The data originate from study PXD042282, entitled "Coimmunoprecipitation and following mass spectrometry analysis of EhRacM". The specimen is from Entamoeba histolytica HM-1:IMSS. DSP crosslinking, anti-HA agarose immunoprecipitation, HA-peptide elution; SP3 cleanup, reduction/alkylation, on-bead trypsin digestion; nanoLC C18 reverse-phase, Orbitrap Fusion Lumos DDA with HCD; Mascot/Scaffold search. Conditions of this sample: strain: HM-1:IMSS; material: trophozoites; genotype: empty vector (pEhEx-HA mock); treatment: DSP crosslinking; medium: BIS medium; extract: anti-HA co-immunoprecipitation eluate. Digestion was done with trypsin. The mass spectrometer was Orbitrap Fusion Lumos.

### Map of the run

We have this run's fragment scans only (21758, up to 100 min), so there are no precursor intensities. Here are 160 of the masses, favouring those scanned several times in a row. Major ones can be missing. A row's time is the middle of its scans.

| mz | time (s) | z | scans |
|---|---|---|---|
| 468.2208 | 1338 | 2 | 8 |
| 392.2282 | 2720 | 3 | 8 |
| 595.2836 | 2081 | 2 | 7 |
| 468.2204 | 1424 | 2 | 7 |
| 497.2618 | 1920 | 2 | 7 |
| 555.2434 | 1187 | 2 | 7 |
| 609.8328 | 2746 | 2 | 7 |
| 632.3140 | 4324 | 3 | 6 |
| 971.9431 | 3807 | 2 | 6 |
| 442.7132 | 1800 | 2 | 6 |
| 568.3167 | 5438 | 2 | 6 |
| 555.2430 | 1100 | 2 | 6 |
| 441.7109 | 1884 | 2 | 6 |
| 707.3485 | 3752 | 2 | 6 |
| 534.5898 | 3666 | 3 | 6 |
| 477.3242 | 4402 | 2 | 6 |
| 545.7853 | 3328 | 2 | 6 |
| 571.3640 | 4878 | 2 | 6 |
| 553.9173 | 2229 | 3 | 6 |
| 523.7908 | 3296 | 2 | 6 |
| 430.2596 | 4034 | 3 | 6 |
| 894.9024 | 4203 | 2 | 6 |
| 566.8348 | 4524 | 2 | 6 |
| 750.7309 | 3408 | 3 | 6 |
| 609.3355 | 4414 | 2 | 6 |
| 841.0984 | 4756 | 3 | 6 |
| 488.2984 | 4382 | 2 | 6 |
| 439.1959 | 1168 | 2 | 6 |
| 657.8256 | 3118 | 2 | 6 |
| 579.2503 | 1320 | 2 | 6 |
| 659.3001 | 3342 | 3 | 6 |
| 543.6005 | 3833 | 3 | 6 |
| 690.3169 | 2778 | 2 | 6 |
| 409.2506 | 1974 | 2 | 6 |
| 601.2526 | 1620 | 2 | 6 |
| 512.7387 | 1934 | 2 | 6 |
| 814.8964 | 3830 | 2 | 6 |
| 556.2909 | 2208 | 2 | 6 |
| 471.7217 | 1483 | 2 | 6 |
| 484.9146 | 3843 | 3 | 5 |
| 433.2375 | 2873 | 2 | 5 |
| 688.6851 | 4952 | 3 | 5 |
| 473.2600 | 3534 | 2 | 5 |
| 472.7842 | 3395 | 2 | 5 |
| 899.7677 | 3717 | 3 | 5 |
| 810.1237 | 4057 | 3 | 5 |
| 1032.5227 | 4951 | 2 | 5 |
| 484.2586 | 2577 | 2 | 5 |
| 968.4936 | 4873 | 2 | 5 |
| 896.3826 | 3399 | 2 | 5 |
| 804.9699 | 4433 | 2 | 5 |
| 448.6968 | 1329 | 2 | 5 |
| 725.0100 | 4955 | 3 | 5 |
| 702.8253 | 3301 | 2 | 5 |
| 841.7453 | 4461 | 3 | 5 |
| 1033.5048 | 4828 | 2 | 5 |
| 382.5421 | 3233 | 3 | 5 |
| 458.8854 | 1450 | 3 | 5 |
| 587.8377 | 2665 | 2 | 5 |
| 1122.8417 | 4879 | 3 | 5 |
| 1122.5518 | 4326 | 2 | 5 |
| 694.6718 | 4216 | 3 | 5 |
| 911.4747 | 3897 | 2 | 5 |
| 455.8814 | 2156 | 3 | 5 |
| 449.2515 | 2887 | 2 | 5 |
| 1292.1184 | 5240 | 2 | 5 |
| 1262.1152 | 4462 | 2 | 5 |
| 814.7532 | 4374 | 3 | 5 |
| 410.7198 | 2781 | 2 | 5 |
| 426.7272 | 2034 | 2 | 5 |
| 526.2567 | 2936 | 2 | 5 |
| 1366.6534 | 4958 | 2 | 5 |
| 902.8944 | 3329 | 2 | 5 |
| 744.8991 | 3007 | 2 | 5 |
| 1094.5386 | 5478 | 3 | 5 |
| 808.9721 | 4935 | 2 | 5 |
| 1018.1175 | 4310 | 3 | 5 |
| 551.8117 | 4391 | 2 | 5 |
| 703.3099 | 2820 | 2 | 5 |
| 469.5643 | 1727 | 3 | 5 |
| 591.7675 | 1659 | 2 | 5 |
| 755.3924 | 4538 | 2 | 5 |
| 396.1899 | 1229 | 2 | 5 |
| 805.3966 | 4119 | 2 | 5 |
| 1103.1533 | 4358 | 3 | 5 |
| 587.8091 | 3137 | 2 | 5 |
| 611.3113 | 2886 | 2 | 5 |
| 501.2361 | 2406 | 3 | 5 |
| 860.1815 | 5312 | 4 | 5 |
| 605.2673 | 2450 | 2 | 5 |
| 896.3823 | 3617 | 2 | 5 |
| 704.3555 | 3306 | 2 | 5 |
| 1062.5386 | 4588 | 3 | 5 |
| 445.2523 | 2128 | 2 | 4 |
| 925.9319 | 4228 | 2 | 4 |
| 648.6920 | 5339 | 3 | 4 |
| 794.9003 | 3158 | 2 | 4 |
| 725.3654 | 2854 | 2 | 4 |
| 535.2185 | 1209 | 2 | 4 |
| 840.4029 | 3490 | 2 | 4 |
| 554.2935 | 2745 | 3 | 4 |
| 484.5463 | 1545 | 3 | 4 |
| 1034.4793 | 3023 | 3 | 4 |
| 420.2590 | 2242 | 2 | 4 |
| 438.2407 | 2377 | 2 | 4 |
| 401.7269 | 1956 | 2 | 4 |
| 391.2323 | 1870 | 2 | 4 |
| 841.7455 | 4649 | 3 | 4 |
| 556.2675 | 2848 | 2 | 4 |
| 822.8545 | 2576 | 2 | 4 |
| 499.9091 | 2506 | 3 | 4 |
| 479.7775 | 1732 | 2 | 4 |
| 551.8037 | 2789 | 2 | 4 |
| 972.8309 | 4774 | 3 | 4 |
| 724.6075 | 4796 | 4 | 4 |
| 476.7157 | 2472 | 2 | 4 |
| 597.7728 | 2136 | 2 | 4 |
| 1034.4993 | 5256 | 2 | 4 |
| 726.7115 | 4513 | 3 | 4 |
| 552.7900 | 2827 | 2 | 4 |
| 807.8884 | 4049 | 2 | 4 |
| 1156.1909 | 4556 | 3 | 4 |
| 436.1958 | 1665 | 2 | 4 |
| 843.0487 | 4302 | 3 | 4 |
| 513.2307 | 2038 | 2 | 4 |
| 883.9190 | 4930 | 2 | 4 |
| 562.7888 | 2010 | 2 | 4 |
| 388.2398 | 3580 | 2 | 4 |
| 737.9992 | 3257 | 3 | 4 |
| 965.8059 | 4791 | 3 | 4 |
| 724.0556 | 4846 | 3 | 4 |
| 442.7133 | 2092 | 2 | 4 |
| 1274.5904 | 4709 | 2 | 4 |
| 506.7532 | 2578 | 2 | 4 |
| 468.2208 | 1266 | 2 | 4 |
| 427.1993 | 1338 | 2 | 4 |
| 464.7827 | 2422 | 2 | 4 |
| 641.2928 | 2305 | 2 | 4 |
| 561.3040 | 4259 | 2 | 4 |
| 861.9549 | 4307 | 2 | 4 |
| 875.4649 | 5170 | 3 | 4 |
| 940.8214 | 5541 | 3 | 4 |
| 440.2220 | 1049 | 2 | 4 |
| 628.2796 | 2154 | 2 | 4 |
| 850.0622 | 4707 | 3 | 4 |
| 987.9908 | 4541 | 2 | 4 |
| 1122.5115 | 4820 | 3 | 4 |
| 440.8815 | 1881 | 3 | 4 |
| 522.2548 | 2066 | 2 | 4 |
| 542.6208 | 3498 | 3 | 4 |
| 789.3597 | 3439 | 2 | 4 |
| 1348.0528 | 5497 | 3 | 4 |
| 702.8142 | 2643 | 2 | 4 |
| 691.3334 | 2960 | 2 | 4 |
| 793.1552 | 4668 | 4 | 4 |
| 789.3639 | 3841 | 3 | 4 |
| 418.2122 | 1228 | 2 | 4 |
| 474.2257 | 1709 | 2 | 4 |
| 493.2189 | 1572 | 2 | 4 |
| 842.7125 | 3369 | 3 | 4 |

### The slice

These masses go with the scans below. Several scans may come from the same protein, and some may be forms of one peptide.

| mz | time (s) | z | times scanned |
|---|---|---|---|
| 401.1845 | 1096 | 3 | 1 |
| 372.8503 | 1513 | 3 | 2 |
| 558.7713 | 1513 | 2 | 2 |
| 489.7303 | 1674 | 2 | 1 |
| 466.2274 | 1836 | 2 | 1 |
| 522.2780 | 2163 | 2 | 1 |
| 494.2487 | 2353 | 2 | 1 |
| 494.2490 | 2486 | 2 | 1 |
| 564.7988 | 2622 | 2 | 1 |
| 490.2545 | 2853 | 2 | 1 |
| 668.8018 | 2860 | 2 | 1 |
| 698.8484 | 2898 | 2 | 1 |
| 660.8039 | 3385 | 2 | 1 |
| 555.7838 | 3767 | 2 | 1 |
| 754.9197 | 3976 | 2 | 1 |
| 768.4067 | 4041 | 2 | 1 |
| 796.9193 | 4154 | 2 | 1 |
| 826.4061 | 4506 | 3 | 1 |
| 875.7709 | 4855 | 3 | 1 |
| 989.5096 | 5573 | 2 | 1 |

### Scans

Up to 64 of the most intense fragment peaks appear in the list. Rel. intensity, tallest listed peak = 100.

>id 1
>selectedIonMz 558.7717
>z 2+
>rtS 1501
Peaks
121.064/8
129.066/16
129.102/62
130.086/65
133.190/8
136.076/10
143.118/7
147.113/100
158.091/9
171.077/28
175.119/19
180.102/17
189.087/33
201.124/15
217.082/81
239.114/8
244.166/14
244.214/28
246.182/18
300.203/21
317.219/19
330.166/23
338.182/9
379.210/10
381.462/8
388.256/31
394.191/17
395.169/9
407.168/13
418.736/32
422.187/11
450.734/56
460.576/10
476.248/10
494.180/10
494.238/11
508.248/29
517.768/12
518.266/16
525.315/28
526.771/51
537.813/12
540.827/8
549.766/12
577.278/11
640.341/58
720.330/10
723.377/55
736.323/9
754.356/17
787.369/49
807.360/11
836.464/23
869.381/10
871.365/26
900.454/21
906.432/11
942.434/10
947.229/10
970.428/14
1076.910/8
First choice: TDLM(+15.99)DHAAVK - firm, 99%
From: Rab family GTPase (EHI_143650, A0A8U0WP91)
Interpreted peaks: y1 = 147.113; y2 = 246.182; y3 = 317.219; y4 = 388.256; y5 = 525.315; y6 = 640.341; y7²⁺ = 394.191; y8 = 900.454; y8²⁺ = 450.734; y9²⁺ = 508.248; b2 = 217.082; b3 = 330.166; b8 = 871.365; b9 = 970.428; y1-H2O = 129.102; y1-NH3 = 130.086; y7-CH4SO = 723.377; y8-CH4SO = 836.464; y8-CH4SO²⁺ = 418.736; y9-CH4SO²⁺ = 476.248; b7-CH4SO = 736.323; b8-CH4SO = 807.360; b9-CH4SO = 906.432; a2 = 189.087; a9 = 942.434; p-CH4SO²⁺ = 526.771; p-H2O²⁺ = 549.766; internal HAAV = 379.210; internal DHAA = 395.169

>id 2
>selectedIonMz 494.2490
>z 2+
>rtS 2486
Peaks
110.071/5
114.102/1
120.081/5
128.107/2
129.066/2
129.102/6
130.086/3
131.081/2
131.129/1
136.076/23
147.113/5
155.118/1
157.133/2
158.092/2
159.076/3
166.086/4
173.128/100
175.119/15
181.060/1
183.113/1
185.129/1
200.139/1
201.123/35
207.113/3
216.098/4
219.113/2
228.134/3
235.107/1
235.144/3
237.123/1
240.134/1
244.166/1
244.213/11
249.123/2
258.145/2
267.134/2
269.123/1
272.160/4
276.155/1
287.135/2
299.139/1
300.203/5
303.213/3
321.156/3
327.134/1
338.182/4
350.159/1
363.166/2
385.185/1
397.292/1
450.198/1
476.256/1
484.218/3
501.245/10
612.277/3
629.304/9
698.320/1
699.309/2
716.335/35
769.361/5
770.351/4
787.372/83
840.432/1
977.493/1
First choice: SLASQYYR - firm, 99%
From: Rab family GTPase (EHI_068230, A0A8U0WPQ5)
Interpreted peaks: y1 = 175.119; y2 = 338.182; y3 = 501.245; y4 = 629.304; y5 = 716.335; y6 = 787.372; b2 = 201.123; b3 = 272.160; y1-NH3 = 158.092; y2-NH3 = 321.156; y3-NH3 = 484.218; y4-NH3 = 612.277; y5-H2O = 698.320; y5-NH3 = 699.309; y5-NH3²⁺ = 350.159; y6-H2O = 769.361; y6-NH3 = 770.351; y6-H2O²⁺ = 385.185; b2-H2O = 183.113; a2 = 173.128; a3 = 244.166; internal AS-CO = 131.081; internal LA-CO = 157.133; internal AS = 159.076; internal LA = 185.129; internal SQ = 216.098; internal ASQ-H2O = 269.123; internal ASQ = 287.135; internal YY-CO = 299.139; internal YY = 327.134; internal ASQY = 450.198; imm(Y) = 136.076

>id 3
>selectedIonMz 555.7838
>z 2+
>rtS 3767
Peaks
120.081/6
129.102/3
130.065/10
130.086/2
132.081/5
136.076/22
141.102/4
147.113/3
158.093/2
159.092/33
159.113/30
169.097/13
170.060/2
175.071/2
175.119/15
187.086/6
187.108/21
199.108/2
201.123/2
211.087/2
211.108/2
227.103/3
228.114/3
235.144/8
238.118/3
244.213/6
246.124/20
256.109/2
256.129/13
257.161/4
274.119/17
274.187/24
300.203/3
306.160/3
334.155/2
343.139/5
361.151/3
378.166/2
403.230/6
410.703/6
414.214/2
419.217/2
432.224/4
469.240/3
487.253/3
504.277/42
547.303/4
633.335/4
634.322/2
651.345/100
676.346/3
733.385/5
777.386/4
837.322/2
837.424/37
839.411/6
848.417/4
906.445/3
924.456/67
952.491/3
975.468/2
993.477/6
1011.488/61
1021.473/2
First choice: VSSWFTEVR - firm, 99%
From: Rab family GTPase (EHI_143650, A0A8U0WP91)
Interpreted peaks: y1 = 175.119; y2 = 274.187; y3 = 403.230; y4 = 504.277; y5 = 651.345; y6 = 837.424; y6²⁺ = 419.217; y7 = 924.456; y8 = 1011.488; b2 = 187.108; y1-NH3 = 158.093; y2-NH3 = 257.161; y4-NH3 = 487.253; y5-H2O = 633.335; y5-NH3 = 634.322; y6-NH3²⁺ = 410.703; y7-H2O = 906.445; y8-H2O = 993.477; b2-H2O = 169.097; b3-H2O = 256.129; a2 = 159.113; internal SS = 175.071; internal SW-CO = 246.124; internal SW-H2O = 256.109; internal SW = 274.119; internal WF-CO = 306.160; internal WF = 334.155; internal SSW-H2O = 343.139; internal SSW = 361.151; internal FTE = 378.166; imm(F) = 120.081; imm(W) = 159.092

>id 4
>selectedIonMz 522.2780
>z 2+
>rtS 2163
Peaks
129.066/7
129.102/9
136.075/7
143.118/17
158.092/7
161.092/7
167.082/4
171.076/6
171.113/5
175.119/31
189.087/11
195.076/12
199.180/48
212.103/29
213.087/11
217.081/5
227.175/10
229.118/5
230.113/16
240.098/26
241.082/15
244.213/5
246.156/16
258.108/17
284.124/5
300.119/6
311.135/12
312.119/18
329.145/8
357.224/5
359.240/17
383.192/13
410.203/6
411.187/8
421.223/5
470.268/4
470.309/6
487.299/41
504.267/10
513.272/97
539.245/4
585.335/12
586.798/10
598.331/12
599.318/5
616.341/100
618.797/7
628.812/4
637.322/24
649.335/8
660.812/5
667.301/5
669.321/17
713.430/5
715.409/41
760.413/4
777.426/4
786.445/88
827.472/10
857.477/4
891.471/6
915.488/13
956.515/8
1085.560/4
First choice: QEAVEQLAR - firm, 99%
From: Rab family GTPase (EHI_143650, A0A8U0WP91)
Interpreted peaks: y1 = 175.119; y2 = 246.156; y3 = 359.240; y4 = 487.299; y5 = 616.341; y6 = 715.409; y7 = 786.445; y8 = 915.488; b2 = 258.108; b3 = 329.145; y1-NH3 = 158.092; y4-NH3 = 470.268; y5-H2O = 598.331; y5-NH3 = 599.318; b2-H2O = 240.098; b2-NH3 = 241.082; b3-H2O = 311.135; b3-NH3 = 312.119; b4-H2O = 410.203; b4-NH3 = 411.187; b5-H2O = 539.245; b6-H2O = 667.301; a2 = 230.113; p-H2O²⁺ = 513.272; internal AV-CO = 143.118; internal AV = 171.113; internal VE = 229.118
Likely co-fragmented peptide: IITSEENKDIVM(+15.99)R/3 at m/z 521.94, with b2 = 227.175; y3 = 421.223; y5 = 649.335; y6 = 777.426; y7 = 891.471

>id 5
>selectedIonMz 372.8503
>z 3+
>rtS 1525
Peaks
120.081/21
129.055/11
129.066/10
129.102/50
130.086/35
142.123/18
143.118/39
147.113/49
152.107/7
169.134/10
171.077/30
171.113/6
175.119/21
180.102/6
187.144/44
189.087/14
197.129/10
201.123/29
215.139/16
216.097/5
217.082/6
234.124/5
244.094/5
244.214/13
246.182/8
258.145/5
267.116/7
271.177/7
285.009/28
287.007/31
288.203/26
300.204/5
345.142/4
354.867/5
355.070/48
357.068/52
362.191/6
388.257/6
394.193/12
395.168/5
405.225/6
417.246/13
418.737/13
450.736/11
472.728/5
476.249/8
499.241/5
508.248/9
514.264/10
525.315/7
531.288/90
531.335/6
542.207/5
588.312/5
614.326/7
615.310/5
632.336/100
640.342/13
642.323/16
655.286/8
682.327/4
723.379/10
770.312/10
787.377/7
Same neutral mass as scan 1, at another charge and at about the same time. Recurring here: that scan's y1, y2, y4, y5, y6, y7²⁺, y8²⁺ and y9²⁺.
First choice: TDLM(+15.99)DHAAVK - firm, 99%
From: Rab family GTPase (EHI_143650, A0A8U0WP91)
Interpreted peaks: y1 = 147.113; y2 = 246.182; y4 = 388.257; y5 = 525.315; y6 = 640.342; y7 = 787.377; y7²⁺ = 394.193; y8²⁺ = 450.736; y9²⁺ = 508.248; b2 = 217.082; y1-H2O = 129.102; y1-NH3 = 130.086; y7-CH4SO = 723.379; y7-CH4SO²⁺ = 362.191; y8-CH4SO²⁺ = 418.737; y9-CH4SO²⁺ = 476.249; y9-H2O²⁺ = 499.241; a2 = 189.087

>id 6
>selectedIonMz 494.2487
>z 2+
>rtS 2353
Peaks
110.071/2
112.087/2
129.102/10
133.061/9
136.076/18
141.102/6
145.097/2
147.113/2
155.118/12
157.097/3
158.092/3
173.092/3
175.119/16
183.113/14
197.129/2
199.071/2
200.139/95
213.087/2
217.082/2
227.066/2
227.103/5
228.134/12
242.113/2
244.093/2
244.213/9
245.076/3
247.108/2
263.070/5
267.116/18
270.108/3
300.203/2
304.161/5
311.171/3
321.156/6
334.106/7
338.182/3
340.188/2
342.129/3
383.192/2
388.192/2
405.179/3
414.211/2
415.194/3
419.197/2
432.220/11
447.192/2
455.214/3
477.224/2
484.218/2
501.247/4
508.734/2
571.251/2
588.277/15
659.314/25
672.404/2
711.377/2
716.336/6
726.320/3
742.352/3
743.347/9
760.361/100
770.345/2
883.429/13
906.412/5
First choice: NITASYYR - firm, 99%
From: Rab family GTPase (EHI_143650, A0A8U0WP91)
Interpreted peaks: y1 = 175.119; y2 = 338.182; y3 = 501.247; y4 = 588.277; y5 = 659.314; y6 = 760.361; b2 = 228.134; y1-NH3 = 158.092; y2-NH3 = 321.156; y3-NH3 = 484.218; y4-NH3 = 571.251; y6-H2O = 742.352; b3-H2O = 311.171; b4-NH3 = 383.192; a2 = 200.139; internal TA-CO = 145.097; internal TA = 173.092; imm(R-NH3) = 112.087; imm(Y) = 136.076

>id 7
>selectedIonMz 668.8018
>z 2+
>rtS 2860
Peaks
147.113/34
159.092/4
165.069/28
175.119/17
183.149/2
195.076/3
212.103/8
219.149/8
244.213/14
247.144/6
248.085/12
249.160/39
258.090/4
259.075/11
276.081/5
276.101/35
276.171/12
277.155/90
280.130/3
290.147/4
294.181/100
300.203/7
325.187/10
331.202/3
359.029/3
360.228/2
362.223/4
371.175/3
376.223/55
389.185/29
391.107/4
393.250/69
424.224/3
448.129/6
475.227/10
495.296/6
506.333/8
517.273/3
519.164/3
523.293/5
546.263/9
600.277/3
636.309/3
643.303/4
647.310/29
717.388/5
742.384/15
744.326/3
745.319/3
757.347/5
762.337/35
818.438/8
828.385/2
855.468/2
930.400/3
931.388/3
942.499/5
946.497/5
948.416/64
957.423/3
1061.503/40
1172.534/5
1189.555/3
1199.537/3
First choice: M(+15.99)QLWDTAGQDR - firm, 99%
From: Rab family GTPase (EHI_143650, A0A8U0WP91)
Interpreted peaks: y1 = 175.119; y2 = 290.147; y4 = 475.227; y5 = 546.263; y6 = 647.310; y7 = 762.337; y8 = 948.416; y9 = 1061.503; y10 = 1189.555; b2 = 276.101; b3 = 389.185; y7-H2O = 744.326; y8-H2O = 930.400; y8-NH3 = 931.388; y10-NH3 = 1172.534; b2-CH4SO = 212.103; b2-H2O = 258.090; b2-NH3 = 259.075; b3-CH4SO = 325.187; b3-H2O = 371.175; imm(W) = 159.092

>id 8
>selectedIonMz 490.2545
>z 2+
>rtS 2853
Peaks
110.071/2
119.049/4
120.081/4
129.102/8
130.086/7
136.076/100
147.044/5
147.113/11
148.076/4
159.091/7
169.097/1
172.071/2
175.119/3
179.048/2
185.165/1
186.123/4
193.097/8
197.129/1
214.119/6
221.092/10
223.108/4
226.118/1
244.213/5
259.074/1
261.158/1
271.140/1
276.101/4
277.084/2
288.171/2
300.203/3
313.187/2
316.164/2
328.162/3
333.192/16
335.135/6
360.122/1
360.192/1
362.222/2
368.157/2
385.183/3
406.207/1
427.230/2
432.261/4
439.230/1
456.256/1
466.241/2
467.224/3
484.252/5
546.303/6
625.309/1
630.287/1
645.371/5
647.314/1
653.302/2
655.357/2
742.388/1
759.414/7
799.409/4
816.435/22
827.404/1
First choice: YGNVNVWK - firm, 99%
From: Serine/threonine-protein phosphatase (EHI_031240, C4M4K6)
Interpreted peaks: y1 = 147.113; y2 = 333.192; y3 = 432.261; y4 = 546.303; y5 = 645.371; y6 = 759.414; y7 = 816.435; b2 = 221.092; b3 = 335.135; b6 = 647.314; y1-H2O = 129.102; y1-NH3 = 130.086; y2-NH3 = 316.164; y6-NH3 = 742.388; y7-NH3 = 799.409; b6-NH3 = 630.287; a2 = 193.097; internal GN = 172.071; internal NV-CO = 186.123; internal NV = 214.119; internal GNV = 271.140; internal VNV = 313.187; internal NVN = 328.162; internal GNVN = 385.183; internal NVNV = 427.230; imm(Y) = 136.076; imm(W) = 159.091

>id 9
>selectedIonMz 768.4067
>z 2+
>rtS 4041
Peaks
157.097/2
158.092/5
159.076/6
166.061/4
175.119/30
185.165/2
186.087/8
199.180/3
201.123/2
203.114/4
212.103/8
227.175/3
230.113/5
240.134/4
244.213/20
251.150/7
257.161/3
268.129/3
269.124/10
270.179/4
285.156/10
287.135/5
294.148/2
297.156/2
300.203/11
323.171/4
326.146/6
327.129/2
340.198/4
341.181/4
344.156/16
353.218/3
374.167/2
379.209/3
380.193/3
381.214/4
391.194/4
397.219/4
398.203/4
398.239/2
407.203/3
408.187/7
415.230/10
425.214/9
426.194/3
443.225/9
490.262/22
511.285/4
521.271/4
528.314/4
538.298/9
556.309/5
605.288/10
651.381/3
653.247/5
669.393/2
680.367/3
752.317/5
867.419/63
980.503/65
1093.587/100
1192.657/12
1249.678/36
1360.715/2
First choice: GTQGVLIVYDVTDR - firm, 99%
From: Rab family GTPase (EHI_143650, A0A8U0WP91)
Interpreted peaks: y1 = 175.119; y3 = 391.194; y4 = 490.262; y5 = 605.288; y7 = 867.419; y8 = 980.503; y9 = 1093.587; y10 = 1192.657; y11 = 1249.678; b2 = 159.076; b3 = 287.135; b4 = 344.156; b5 = 443.225; b6 = 556.309; b7 = 669.393; y1-NH3 = 158.092; y3-NH3 = 374.167; y12-NH3 = 1360.715; y12-H2O²⁺ = 680.367; b3-H2O = 269.124; b4-H2O = 326.146; b4-NH3 = 327.129; b5-H2O = 425.214; b5-NH3 = 426.194; b6-H2O = 538.298; b7-H2O = 651.381; a5 = 415.230; a6 = 528.314; internal GV = 157.097; internal QG = 186.087; internal LI-CO = 199.180; internal VT = 201.123; internal TQ-H2O = 212.103; internal LI = 227.175; internal TQ = 230.113; internal GVL = 270.179; internal QGV = 285.156; internal QGVL = 398.239

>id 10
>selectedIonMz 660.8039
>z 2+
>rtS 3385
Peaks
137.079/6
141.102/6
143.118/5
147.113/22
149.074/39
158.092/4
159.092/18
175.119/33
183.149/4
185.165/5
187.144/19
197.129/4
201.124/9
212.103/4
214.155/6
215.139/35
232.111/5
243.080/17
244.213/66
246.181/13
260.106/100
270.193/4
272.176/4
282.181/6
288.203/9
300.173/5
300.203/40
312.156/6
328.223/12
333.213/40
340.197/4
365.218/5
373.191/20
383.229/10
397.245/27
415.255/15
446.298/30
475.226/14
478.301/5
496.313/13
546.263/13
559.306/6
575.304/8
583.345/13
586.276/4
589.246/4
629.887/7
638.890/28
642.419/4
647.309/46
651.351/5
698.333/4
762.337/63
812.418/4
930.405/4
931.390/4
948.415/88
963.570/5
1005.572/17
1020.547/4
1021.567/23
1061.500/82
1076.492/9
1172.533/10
Against scan 7, the neutral mass is about 16.00 Da lighter. The peaks in common include that scan's y1, y4, y5, y6, y7, y8 and y9. Moved by the same mass: scan 7's b2 to 260.106, b3 to 373.191.
First choice: MQLWDTAGQDR - firm, 99%
From: Rab family GTPase (EHI_143650, A0A8U0WP91)
Interpreted peaks: y1 = 175.119; y4 = 475.226; y5 = 546.263; y6 = 647.309; y7 = 762.337; y8 = 948.415; y9 = 1061.500; b2 = 260.106; b3 = 373.191; y1-NH3 = 158.092; y8-H2O = 930.405; y8-NH3 = 931.390; y10-NH3 = 1172.533; y10-H2O²⁺ = 586.276; b2-NH3 = 243.080; a2 = 232.111; internal LW-CO = 272.176; internal LW = 300.173; imm(W) = 159.092

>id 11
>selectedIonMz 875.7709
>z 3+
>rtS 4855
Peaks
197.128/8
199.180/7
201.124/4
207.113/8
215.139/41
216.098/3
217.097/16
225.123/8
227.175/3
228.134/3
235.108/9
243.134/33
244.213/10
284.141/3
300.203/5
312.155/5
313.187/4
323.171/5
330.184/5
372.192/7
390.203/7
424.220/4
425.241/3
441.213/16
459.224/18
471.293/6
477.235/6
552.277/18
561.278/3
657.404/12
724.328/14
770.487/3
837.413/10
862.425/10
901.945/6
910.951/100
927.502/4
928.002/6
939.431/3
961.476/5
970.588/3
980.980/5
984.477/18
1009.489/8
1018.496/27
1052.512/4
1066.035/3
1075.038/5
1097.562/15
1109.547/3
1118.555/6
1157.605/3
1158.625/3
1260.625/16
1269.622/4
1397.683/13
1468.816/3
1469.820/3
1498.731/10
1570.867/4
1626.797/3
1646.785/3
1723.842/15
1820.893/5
First choice: ELFSIGGTPPQTHYIFLGDYVDR - firm, 99%
From: Serine/threonine-protein phosphatase (EHI_031240, C4M4K6)
Interpreted peaks: y4 = 552.277; y6 = 724.328; y7 = 837.413; y8 = 984.477; y9 = 1097.562; y10 = 1260.625; y11 = 1397.683; y12 = 1498.731; y13 = 1626.797; y14 = 1723.842; y14²⁺ = 862.425; y15 = 1820.893; y15²⁺ = 910.951; y16²⁺ = 961.476; y18²⁺ = 1018.496; y19²⁺ = 1075.038; y20²⁺ = 1118.555; b2 = 243.134; b3 = 390.203; b4 = 477.235; y15-H2O²⁺ = 901.945; y17-H2O²⁺ = 980.980; y18-H2O²⁺ = 1009.489; y19-H2O²⁺ = 1066.035; b2-H2O = 225.123; b3-H2O = 372.192; b4-H2O = 459.224; a2 = 215.139; internal SI = 201.124; internal FS-CO = 207.113; internal GGT = 216.098; internal FS-H2O = 217.097; internal IGG = 228.134; internal FS = 235.108; internal PPQ = 323.171; internal YIF = 424.220; internal HYIF = 561.278

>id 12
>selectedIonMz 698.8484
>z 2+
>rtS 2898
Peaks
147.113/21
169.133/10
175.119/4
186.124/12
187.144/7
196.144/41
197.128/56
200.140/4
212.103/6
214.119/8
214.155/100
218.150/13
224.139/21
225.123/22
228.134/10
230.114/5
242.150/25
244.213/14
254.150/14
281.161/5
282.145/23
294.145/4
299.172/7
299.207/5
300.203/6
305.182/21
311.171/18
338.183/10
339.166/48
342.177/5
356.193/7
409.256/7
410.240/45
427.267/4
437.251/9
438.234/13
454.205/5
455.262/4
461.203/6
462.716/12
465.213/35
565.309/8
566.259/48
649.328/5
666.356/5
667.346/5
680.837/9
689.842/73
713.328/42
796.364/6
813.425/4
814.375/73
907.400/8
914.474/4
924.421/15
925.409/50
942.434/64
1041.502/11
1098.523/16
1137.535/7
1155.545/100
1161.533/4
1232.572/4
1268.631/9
First choice: QLGGVQTFTC(+57.02)SAK - firm, 99%
From: Rab family GTPase (EHI_143650, A0A8U0WP91)
Interpreted peaks: y1 = 147.113; y2 = 218.150; y3 = 305.182; y4 = 465.213; y5 = 566.259; y6 = 713.328; y7 = 814.375; y8 = 942.434; y9 = 1041.502; y10 = 1098.523; y11 = 1155.545; y12 = 1268.631; b2 = 242.150; b3 = 299.172; b4 = 356.193; b5 = 455.262; y2-H2O = 200.140; y7-H2O = 796.364; y8-H2O = 924.421; y8-NH3 = 925.409; y8-H2O²⁺ = 462.716; y11-H2O = 1137.535; b2-H2O = 224.139; b2-NH3 = 225.123; b3-H2O = 281.161; b3-NH3 = 282.145; b4-H2O = 338.183; b4-NH3 = 339.166; b5-H2O = 437.251; b5-NH3 = 438.234; b6-H2O = 565.309; b7-H2O = 666.356; b7-NH3 = 667.346; b8-H2O = 813.425; b9-H2O = 914.474; b11-H2O = 1161.533; b12-H2O = 1232.572; a2 = 214.155; a5 = 427.267; p-H2O²⁺ = 689.842; internal QT-H2O = 212.103; internal GGV = 214.119; internal VQ = 228.134; internal QT = 230.114; internal GGVQ = 342.177

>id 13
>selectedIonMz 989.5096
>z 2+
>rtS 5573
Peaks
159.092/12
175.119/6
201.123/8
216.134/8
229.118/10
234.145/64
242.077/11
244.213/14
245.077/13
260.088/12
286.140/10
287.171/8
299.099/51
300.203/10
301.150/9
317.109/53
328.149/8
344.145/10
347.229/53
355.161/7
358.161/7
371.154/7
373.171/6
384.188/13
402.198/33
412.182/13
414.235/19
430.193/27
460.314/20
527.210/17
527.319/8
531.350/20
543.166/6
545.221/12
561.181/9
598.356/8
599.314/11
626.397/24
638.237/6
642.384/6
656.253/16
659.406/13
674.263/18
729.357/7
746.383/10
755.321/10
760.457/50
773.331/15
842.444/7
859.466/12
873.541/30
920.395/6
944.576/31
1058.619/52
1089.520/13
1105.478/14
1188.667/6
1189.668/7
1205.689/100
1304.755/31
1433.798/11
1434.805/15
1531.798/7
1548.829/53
First choice: DGSGIDEVFNALTQAIISK - firm, 99%
From: Rab family GTPase (EHI_143650, A0A8U0WP91)
Interpreted peaks: y2 = 234.145; y3 = 347.229; y4 = 460.314; y5 = 531.350; y6 = 659.406; y7 = 760.457; y8 = 873.541; y9 = 944.576; y10 = 1058.619; y11 = 1205.689; y12 = 1304.755; y13 = 1433.798; y14 = 1548.829; b3 = 260.088; b4 = 317.109; b5 = 430.193; b6 = 545.221; b7 = 674.263; b8 = 773.331; b9 = 920.395; b11 = 1105.478; y2-H2O = 216.134; y6-NH3 = 642.384; y11-NH3 = 1188.667; y14-NH3 = 1531.798; b3-H2O = 242.077; b4-H2O = 299.099; b5-H2O = 412.182; b6-H2O = 527.210; b7-H2O = 656.253; b8-H2O = 755.321; a5 = 402.198; internal IS = 201.123; internal ID = 229.118; internal DE = 245.077; internal GID = 286.140; internal TQA = 301.150; internal DEV = 344.145; internal IDE = 358.161; internal SGID = 373.171; internal ALTQ = 414.235; y11-NH3+i = 1189.668; y13+i = 1434.805

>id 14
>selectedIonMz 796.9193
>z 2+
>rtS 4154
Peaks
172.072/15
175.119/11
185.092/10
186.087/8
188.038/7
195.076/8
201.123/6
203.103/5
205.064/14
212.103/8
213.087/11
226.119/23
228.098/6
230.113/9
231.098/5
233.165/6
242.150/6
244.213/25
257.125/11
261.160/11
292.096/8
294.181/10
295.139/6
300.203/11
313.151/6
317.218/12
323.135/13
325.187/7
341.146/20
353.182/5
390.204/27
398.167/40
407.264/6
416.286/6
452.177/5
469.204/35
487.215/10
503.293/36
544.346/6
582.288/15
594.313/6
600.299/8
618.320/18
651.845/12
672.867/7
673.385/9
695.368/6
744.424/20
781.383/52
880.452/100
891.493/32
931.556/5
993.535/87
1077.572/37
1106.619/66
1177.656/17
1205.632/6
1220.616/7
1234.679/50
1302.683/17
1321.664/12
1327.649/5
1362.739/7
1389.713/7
First choice: ETQGALIVYDITNR - firm, 99%
From: Rab family GTPase (EHI_068230, A0A8U0WPQ5)
Interpreted peaks: y1 = 175.119; y4 = 503.293; y5 = 618.320; y6 = 781.383; y7 = 880.452; y8 = 993.535; y9 = 1106.619; y10 = 1177.656; y11 = 1234.679; y12 = 1362.739; b2 = 231.098; b5 = 487.215; b6 = 600.299; y12-H2O²⁺ = 672.867; b2-H2O = 213.087; b3-H2O = 341.146; b4-H2O = 398.167; b5-H2O = 469.204; b6-H2O = 582.288; b7-H2O = 695.368; a2 = 203.103; internal QG = 186.087; internal TQ-H2O = 212.103; internal TQ = 230.113; internal GAL = 242.150; internal QGA = 257.125

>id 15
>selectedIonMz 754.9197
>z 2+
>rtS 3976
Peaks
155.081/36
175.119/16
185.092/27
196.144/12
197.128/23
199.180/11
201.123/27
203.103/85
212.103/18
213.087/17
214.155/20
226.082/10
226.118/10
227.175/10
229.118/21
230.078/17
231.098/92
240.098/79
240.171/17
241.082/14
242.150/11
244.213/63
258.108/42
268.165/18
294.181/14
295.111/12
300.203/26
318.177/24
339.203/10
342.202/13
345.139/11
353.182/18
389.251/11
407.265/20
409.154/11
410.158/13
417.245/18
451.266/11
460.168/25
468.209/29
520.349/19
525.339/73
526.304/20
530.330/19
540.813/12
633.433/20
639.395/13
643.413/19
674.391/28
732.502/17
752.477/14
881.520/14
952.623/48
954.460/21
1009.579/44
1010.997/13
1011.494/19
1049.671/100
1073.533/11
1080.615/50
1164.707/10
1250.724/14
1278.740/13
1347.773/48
First choice: TENDPPVIILVGNK - firm, 99%
From: Rab family GTPase (EHI_143650, A0A8U0WP91)
Interpreted peaks: y3 = 318.177; y4 = 417.245; y5 = 530.330; y6 = 643.413; y9 = 952.623; y10 = 1049.671; y10²⁺ = 525.339; y11 = 1164.707; y12 = 1278.740; b2 = 231.098; b3 = 345.139; b4 = 460.168; b2-H2O = 213.087; a2 = 203.103; internal PPV = 294.181; internal PPVI = 407.265; internal PPVII = 520.349; internal PPVIIL = 633.433

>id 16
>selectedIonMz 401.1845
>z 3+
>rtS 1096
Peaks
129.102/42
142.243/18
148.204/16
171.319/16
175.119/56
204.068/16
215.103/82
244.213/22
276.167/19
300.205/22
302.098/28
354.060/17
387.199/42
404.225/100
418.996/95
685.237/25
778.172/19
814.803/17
First choice: GNHEC(+57.02)SLQTR - good, 90%
From: Serine/threonine-protein phosphatase (EHI_031240, C4M4K6)
Interpreted peaks: y1 = 175.119; y2 = 276.167; y3 = 404.225; b6 = 685.237; y3-NH3 = 387.199

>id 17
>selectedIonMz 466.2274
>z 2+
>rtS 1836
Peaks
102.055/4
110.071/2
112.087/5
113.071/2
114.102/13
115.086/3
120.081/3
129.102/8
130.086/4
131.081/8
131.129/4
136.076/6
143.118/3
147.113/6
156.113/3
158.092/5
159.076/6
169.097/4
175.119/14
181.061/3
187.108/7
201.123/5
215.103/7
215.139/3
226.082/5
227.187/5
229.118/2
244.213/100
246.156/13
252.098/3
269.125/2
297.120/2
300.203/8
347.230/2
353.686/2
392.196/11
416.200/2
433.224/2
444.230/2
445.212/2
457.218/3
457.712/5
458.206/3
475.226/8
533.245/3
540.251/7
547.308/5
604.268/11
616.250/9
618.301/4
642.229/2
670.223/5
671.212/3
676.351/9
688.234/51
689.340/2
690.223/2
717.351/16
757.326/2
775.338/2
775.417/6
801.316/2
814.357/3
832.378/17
First choice: VDLENDAR - firm, 99%
From: Rab family GTPase (EHI_068230, A0A8U0WPQ5)
Interpreted peaks: y1 = 175.119; y2 = 246.156; y4 = 475.226; y5 = 604.268; y6 = 717.351; y7 = 832.378; b2 = 215.103; y1-NH3 = 158.092; a2 = 187.108; p-H2O²⁺ = 457.218; p-NH3²⁺ = 457.712; imm(E) = 102.055; imm(R-NH3) = 112.087

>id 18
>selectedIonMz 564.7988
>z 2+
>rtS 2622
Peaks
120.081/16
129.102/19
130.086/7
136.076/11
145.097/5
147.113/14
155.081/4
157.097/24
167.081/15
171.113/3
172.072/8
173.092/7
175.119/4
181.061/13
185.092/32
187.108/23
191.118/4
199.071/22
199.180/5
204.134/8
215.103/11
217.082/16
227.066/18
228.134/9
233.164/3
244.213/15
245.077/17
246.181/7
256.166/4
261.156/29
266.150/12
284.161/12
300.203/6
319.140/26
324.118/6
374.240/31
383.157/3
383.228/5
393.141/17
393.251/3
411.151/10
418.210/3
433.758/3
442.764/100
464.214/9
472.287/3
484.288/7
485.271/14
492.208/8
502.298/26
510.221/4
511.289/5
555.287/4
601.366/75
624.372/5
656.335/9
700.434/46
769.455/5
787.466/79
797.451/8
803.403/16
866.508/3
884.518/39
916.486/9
First choice: EDPSVVQLGGK - firm, 99%
From: Rab family GTPase (EHI_143650, A0A8U0WP91)
Interpreted peaks: y1 = 147.113; y2 = 204.134; y3 = 261.156; y4 = 374.240; y5 = 502.298; y6 = 601.366; y7 = 700.434; y8 = 787.466; y9 = 884.518; y9²⁺ = 442.764; b2 = 245.077; y1-H2O = 129.102; y1-NH3 = 130.086; y2-NH3 = 187.108; y5-NH3 = 485.271; y8-H2O = 769.455; y9-H2O = 866.508; y9-H2O²⁺ = 433.758; b2-H2O = 227.066; b3-H2O = 324.118; b4-H2O = 411.151; b5-H2O = 510.221; a2 = 217.082; internal PS-CO = 157.097; internal PS-H2O = 167.081; internal LG = 171.113; internal PS = 185.092; internal VQ = 228.134; internal PSV-H2O = 266.150; internal PSV = 284.161; internal PSVV = 383.228; internal PSVVQ = 511.289; internal PSVVQL = 624.372

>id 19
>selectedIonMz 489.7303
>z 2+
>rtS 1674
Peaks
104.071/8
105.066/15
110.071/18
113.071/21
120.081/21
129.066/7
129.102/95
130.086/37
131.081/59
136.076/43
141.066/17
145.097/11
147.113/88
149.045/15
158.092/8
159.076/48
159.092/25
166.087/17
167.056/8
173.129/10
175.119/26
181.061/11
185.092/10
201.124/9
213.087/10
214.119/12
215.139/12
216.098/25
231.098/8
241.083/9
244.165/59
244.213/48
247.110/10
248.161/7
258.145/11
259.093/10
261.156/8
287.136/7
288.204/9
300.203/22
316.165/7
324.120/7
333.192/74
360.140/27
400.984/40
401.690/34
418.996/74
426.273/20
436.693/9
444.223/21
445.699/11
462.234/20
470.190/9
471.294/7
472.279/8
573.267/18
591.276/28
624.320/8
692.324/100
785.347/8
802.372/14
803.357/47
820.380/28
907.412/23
First choice: ASQTEEWK - firm, 99%
From: Uncharacterized protein (EHI_068650, C4LU55)
Interpreted peaks: y1 = 147.113; y2 = 333.192; y3 = 462.234; y4 = 591.276; y5 = 692.324; y6 = 820.380; y7 = 907.412; b2 = 159.076; b3 = 287.136; y1-H2O = 129.102; y1-NH3 = 130.086; y2-NH3 = 316.165; y3-H2O = 444.223; y4-H2O = 573.267; y6-H2O = 802.372; y6-NH3 = 803.357; y6-H2O²⁺ = 401.690; y7-NH3²⁺ = 445.699; b2-H2O = 141.066; a2 = 131.081; internal TE-H2O = 213.087; internal SQ = 216.098; internal TE = 231.098; internal EE-H2O = 241.083; internal EE = 259.093; internal TEE = 360.140; imm(W) = 159.092

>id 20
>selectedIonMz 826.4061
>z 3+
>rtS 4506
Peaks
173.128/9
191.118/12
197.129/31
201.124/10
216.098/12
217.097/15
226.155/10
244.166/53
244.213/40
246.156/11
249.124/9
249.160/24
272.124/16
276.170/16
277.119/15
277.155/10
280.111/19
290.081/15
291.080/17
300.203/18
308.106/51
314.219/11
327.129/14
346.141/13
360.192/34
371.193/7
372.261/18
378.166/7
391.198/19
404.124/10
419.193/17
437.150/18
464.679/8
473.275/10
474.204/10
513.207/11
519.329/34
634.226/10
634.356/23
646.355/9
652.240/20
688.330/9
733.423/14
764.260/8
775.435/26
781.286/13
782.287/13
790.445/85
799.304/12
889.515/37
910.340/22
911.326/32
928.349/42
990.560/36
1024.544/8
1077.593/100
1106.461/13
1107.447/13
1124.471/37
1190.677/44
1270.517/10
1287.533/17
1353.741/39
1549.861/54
First choice: FC(+57.02)ENTFEPVYISTVGVDFKPK - firm, 99%
From: Rab family GTPase (EHI_143650, A0A8U0WP91)
Interpreted peaks: y2 = 244.166; y3 = 372.261; y4 = 519.329; y5 = 634.356; y6 = 733.423; y7 = 790.445; y8 = 889.515; y9 = 990.560; y10 = 1077.593; y11 = 1190.677; y12 = 1353.741; y14 = 1549.861; y14²⁺ = 775.435; b2 = 308.106; b3 = 437.150; b5 = 652.240; b6 = 799.304; b7 = 928.349; b9 = 1124.471; b10 = 1287.533; y2-H2O = 226.155; b5-H2O = 634.226; b6-NH3 = 782.287; b7-H2O = 910.340; b7-NH3 = 911.326; b9-H2O = 1106.461; b9-NH3 = 1107.447; b10-NH3 = 1270.517; a2 = 280.111; internal IS-CO = 173.128; internal PV = 197.129; internal IS = 201.124; internal NT = 216.098; internal TF = 249.124; internal YI-CO = 249.160; internal GVD = 272.124; internal FK = 276.170; internal FE = 277.119; internal YI = 277.155; internal C(+57.02)E = 290.081; internal PVY = 360.192; internal VGVD = 371.193; internal TFE = 378.166; internal DFK = 391.198; internal C(+57.02)EN = 404.124; internal GVDF = 419.193; internal PVYI = 473.275

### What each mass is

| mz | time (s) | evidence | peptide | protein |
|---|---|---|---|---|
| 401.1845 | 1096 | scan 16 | GNHEC(+57.02)SLQTR | Serine/threonine-protein phosphatase (C4M4K6) |
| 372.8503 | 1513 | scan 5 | TDLM(+15.99)DHAAVK | Rab family GTPase (A0A8U0WP91) |
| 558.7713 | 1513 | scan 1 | TDLM(+15.99)DHAAVK | Rab family GTPase (A0A8U0WP91) |
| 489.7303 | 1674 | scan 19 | ASQTEEWK | Uncharacterized protein (C4LU55) |
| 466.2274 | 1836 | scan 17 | VDLENDAR | Rab family GTPase (A0A8U0WPQ5) |
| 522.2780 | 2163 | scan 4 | QEAVEQLAR | Rab family GTPase (A0A8U0WP91) |
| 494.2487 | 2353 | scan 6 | NITASYYR | Rab family GTPase (A0A8U0WP91) |
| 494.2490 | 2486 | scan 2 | SLASQYYR | Rab family GTPase (A0A8U0WPQ5) |
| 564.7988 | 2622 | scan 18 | EDPSVVQLGGK | Rab family GTPase (A0A8U0WP91) |
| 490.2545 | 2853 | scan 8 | YGNVNVWK | Serine/threonine-protein phosphatase (C4M4K6) |
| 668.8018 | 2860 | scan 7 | M(+15.99)QLWDTAGQDR | Rab family GTPase (A0A8U0WP91) |
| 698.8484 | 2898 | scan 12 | QLGGVQTFTC(+57.02)SAK | Rab family GTPase (A0A8U0WP91) |
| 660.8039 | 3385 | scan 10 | MQLWDTAGQDR | Rab family GTPase (A0A8U0WP91) |
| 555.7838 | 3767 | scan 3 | VSSWFTEVR | Rab family GTPase (A0A8U0WP91) |
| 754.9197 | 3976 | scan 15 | TENDPPVIILVGNK | Rab family GTPase (A0A8U0WP91) |
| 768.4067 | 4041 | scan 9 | GTQGVLIVYDVTDR | Rab family GTPase (A0A8U0WP91) |
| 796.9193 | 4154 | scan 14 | ETQGALIVYDITNR | Rab family GTPase (A0A8U0WPQ5) |
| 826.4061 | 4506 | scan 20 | FC(+57.02)ENTFEPVYISTVGVDFKPK | Rab family GTPase (A0A8U0WP91) |
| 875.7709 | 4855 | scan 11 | ELFSIGGTPPQTHYIFLGDYVDR | Serine/threonine-protein phosphatase (C4M4K6) |
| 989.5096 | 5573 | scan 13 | DGSGIDEVFNALTQAIISK | Rab family GTPase (A0A8U0WP91) |

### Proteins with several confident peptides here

- Scans 1, 3, 4, 5, 6, 7, 9, 10, 12, 13, 15, 18 and 20: 11 peptides of Rab family GTPase (EHI_143650, A0A8U0WP91). These scans cover residues 29-49, 60-70, 73-94, 100-108, 111-175 and 184-194 of its 208 residues.
- Scans 2, 14 and 17: 3 peptides of Rab family GTPase (EHI_068230, A0A8U0WPQ5). These scans cover residues 71-92 and 122-129 of its 204 residues.
- Scans 8, 11 and 16: 3 peptides of Serine/threonine-protein phosphatase (EHI_031240, C4M4K6). These scans cover residues 64-86, 113-122 and 134-141 of its 309 residues.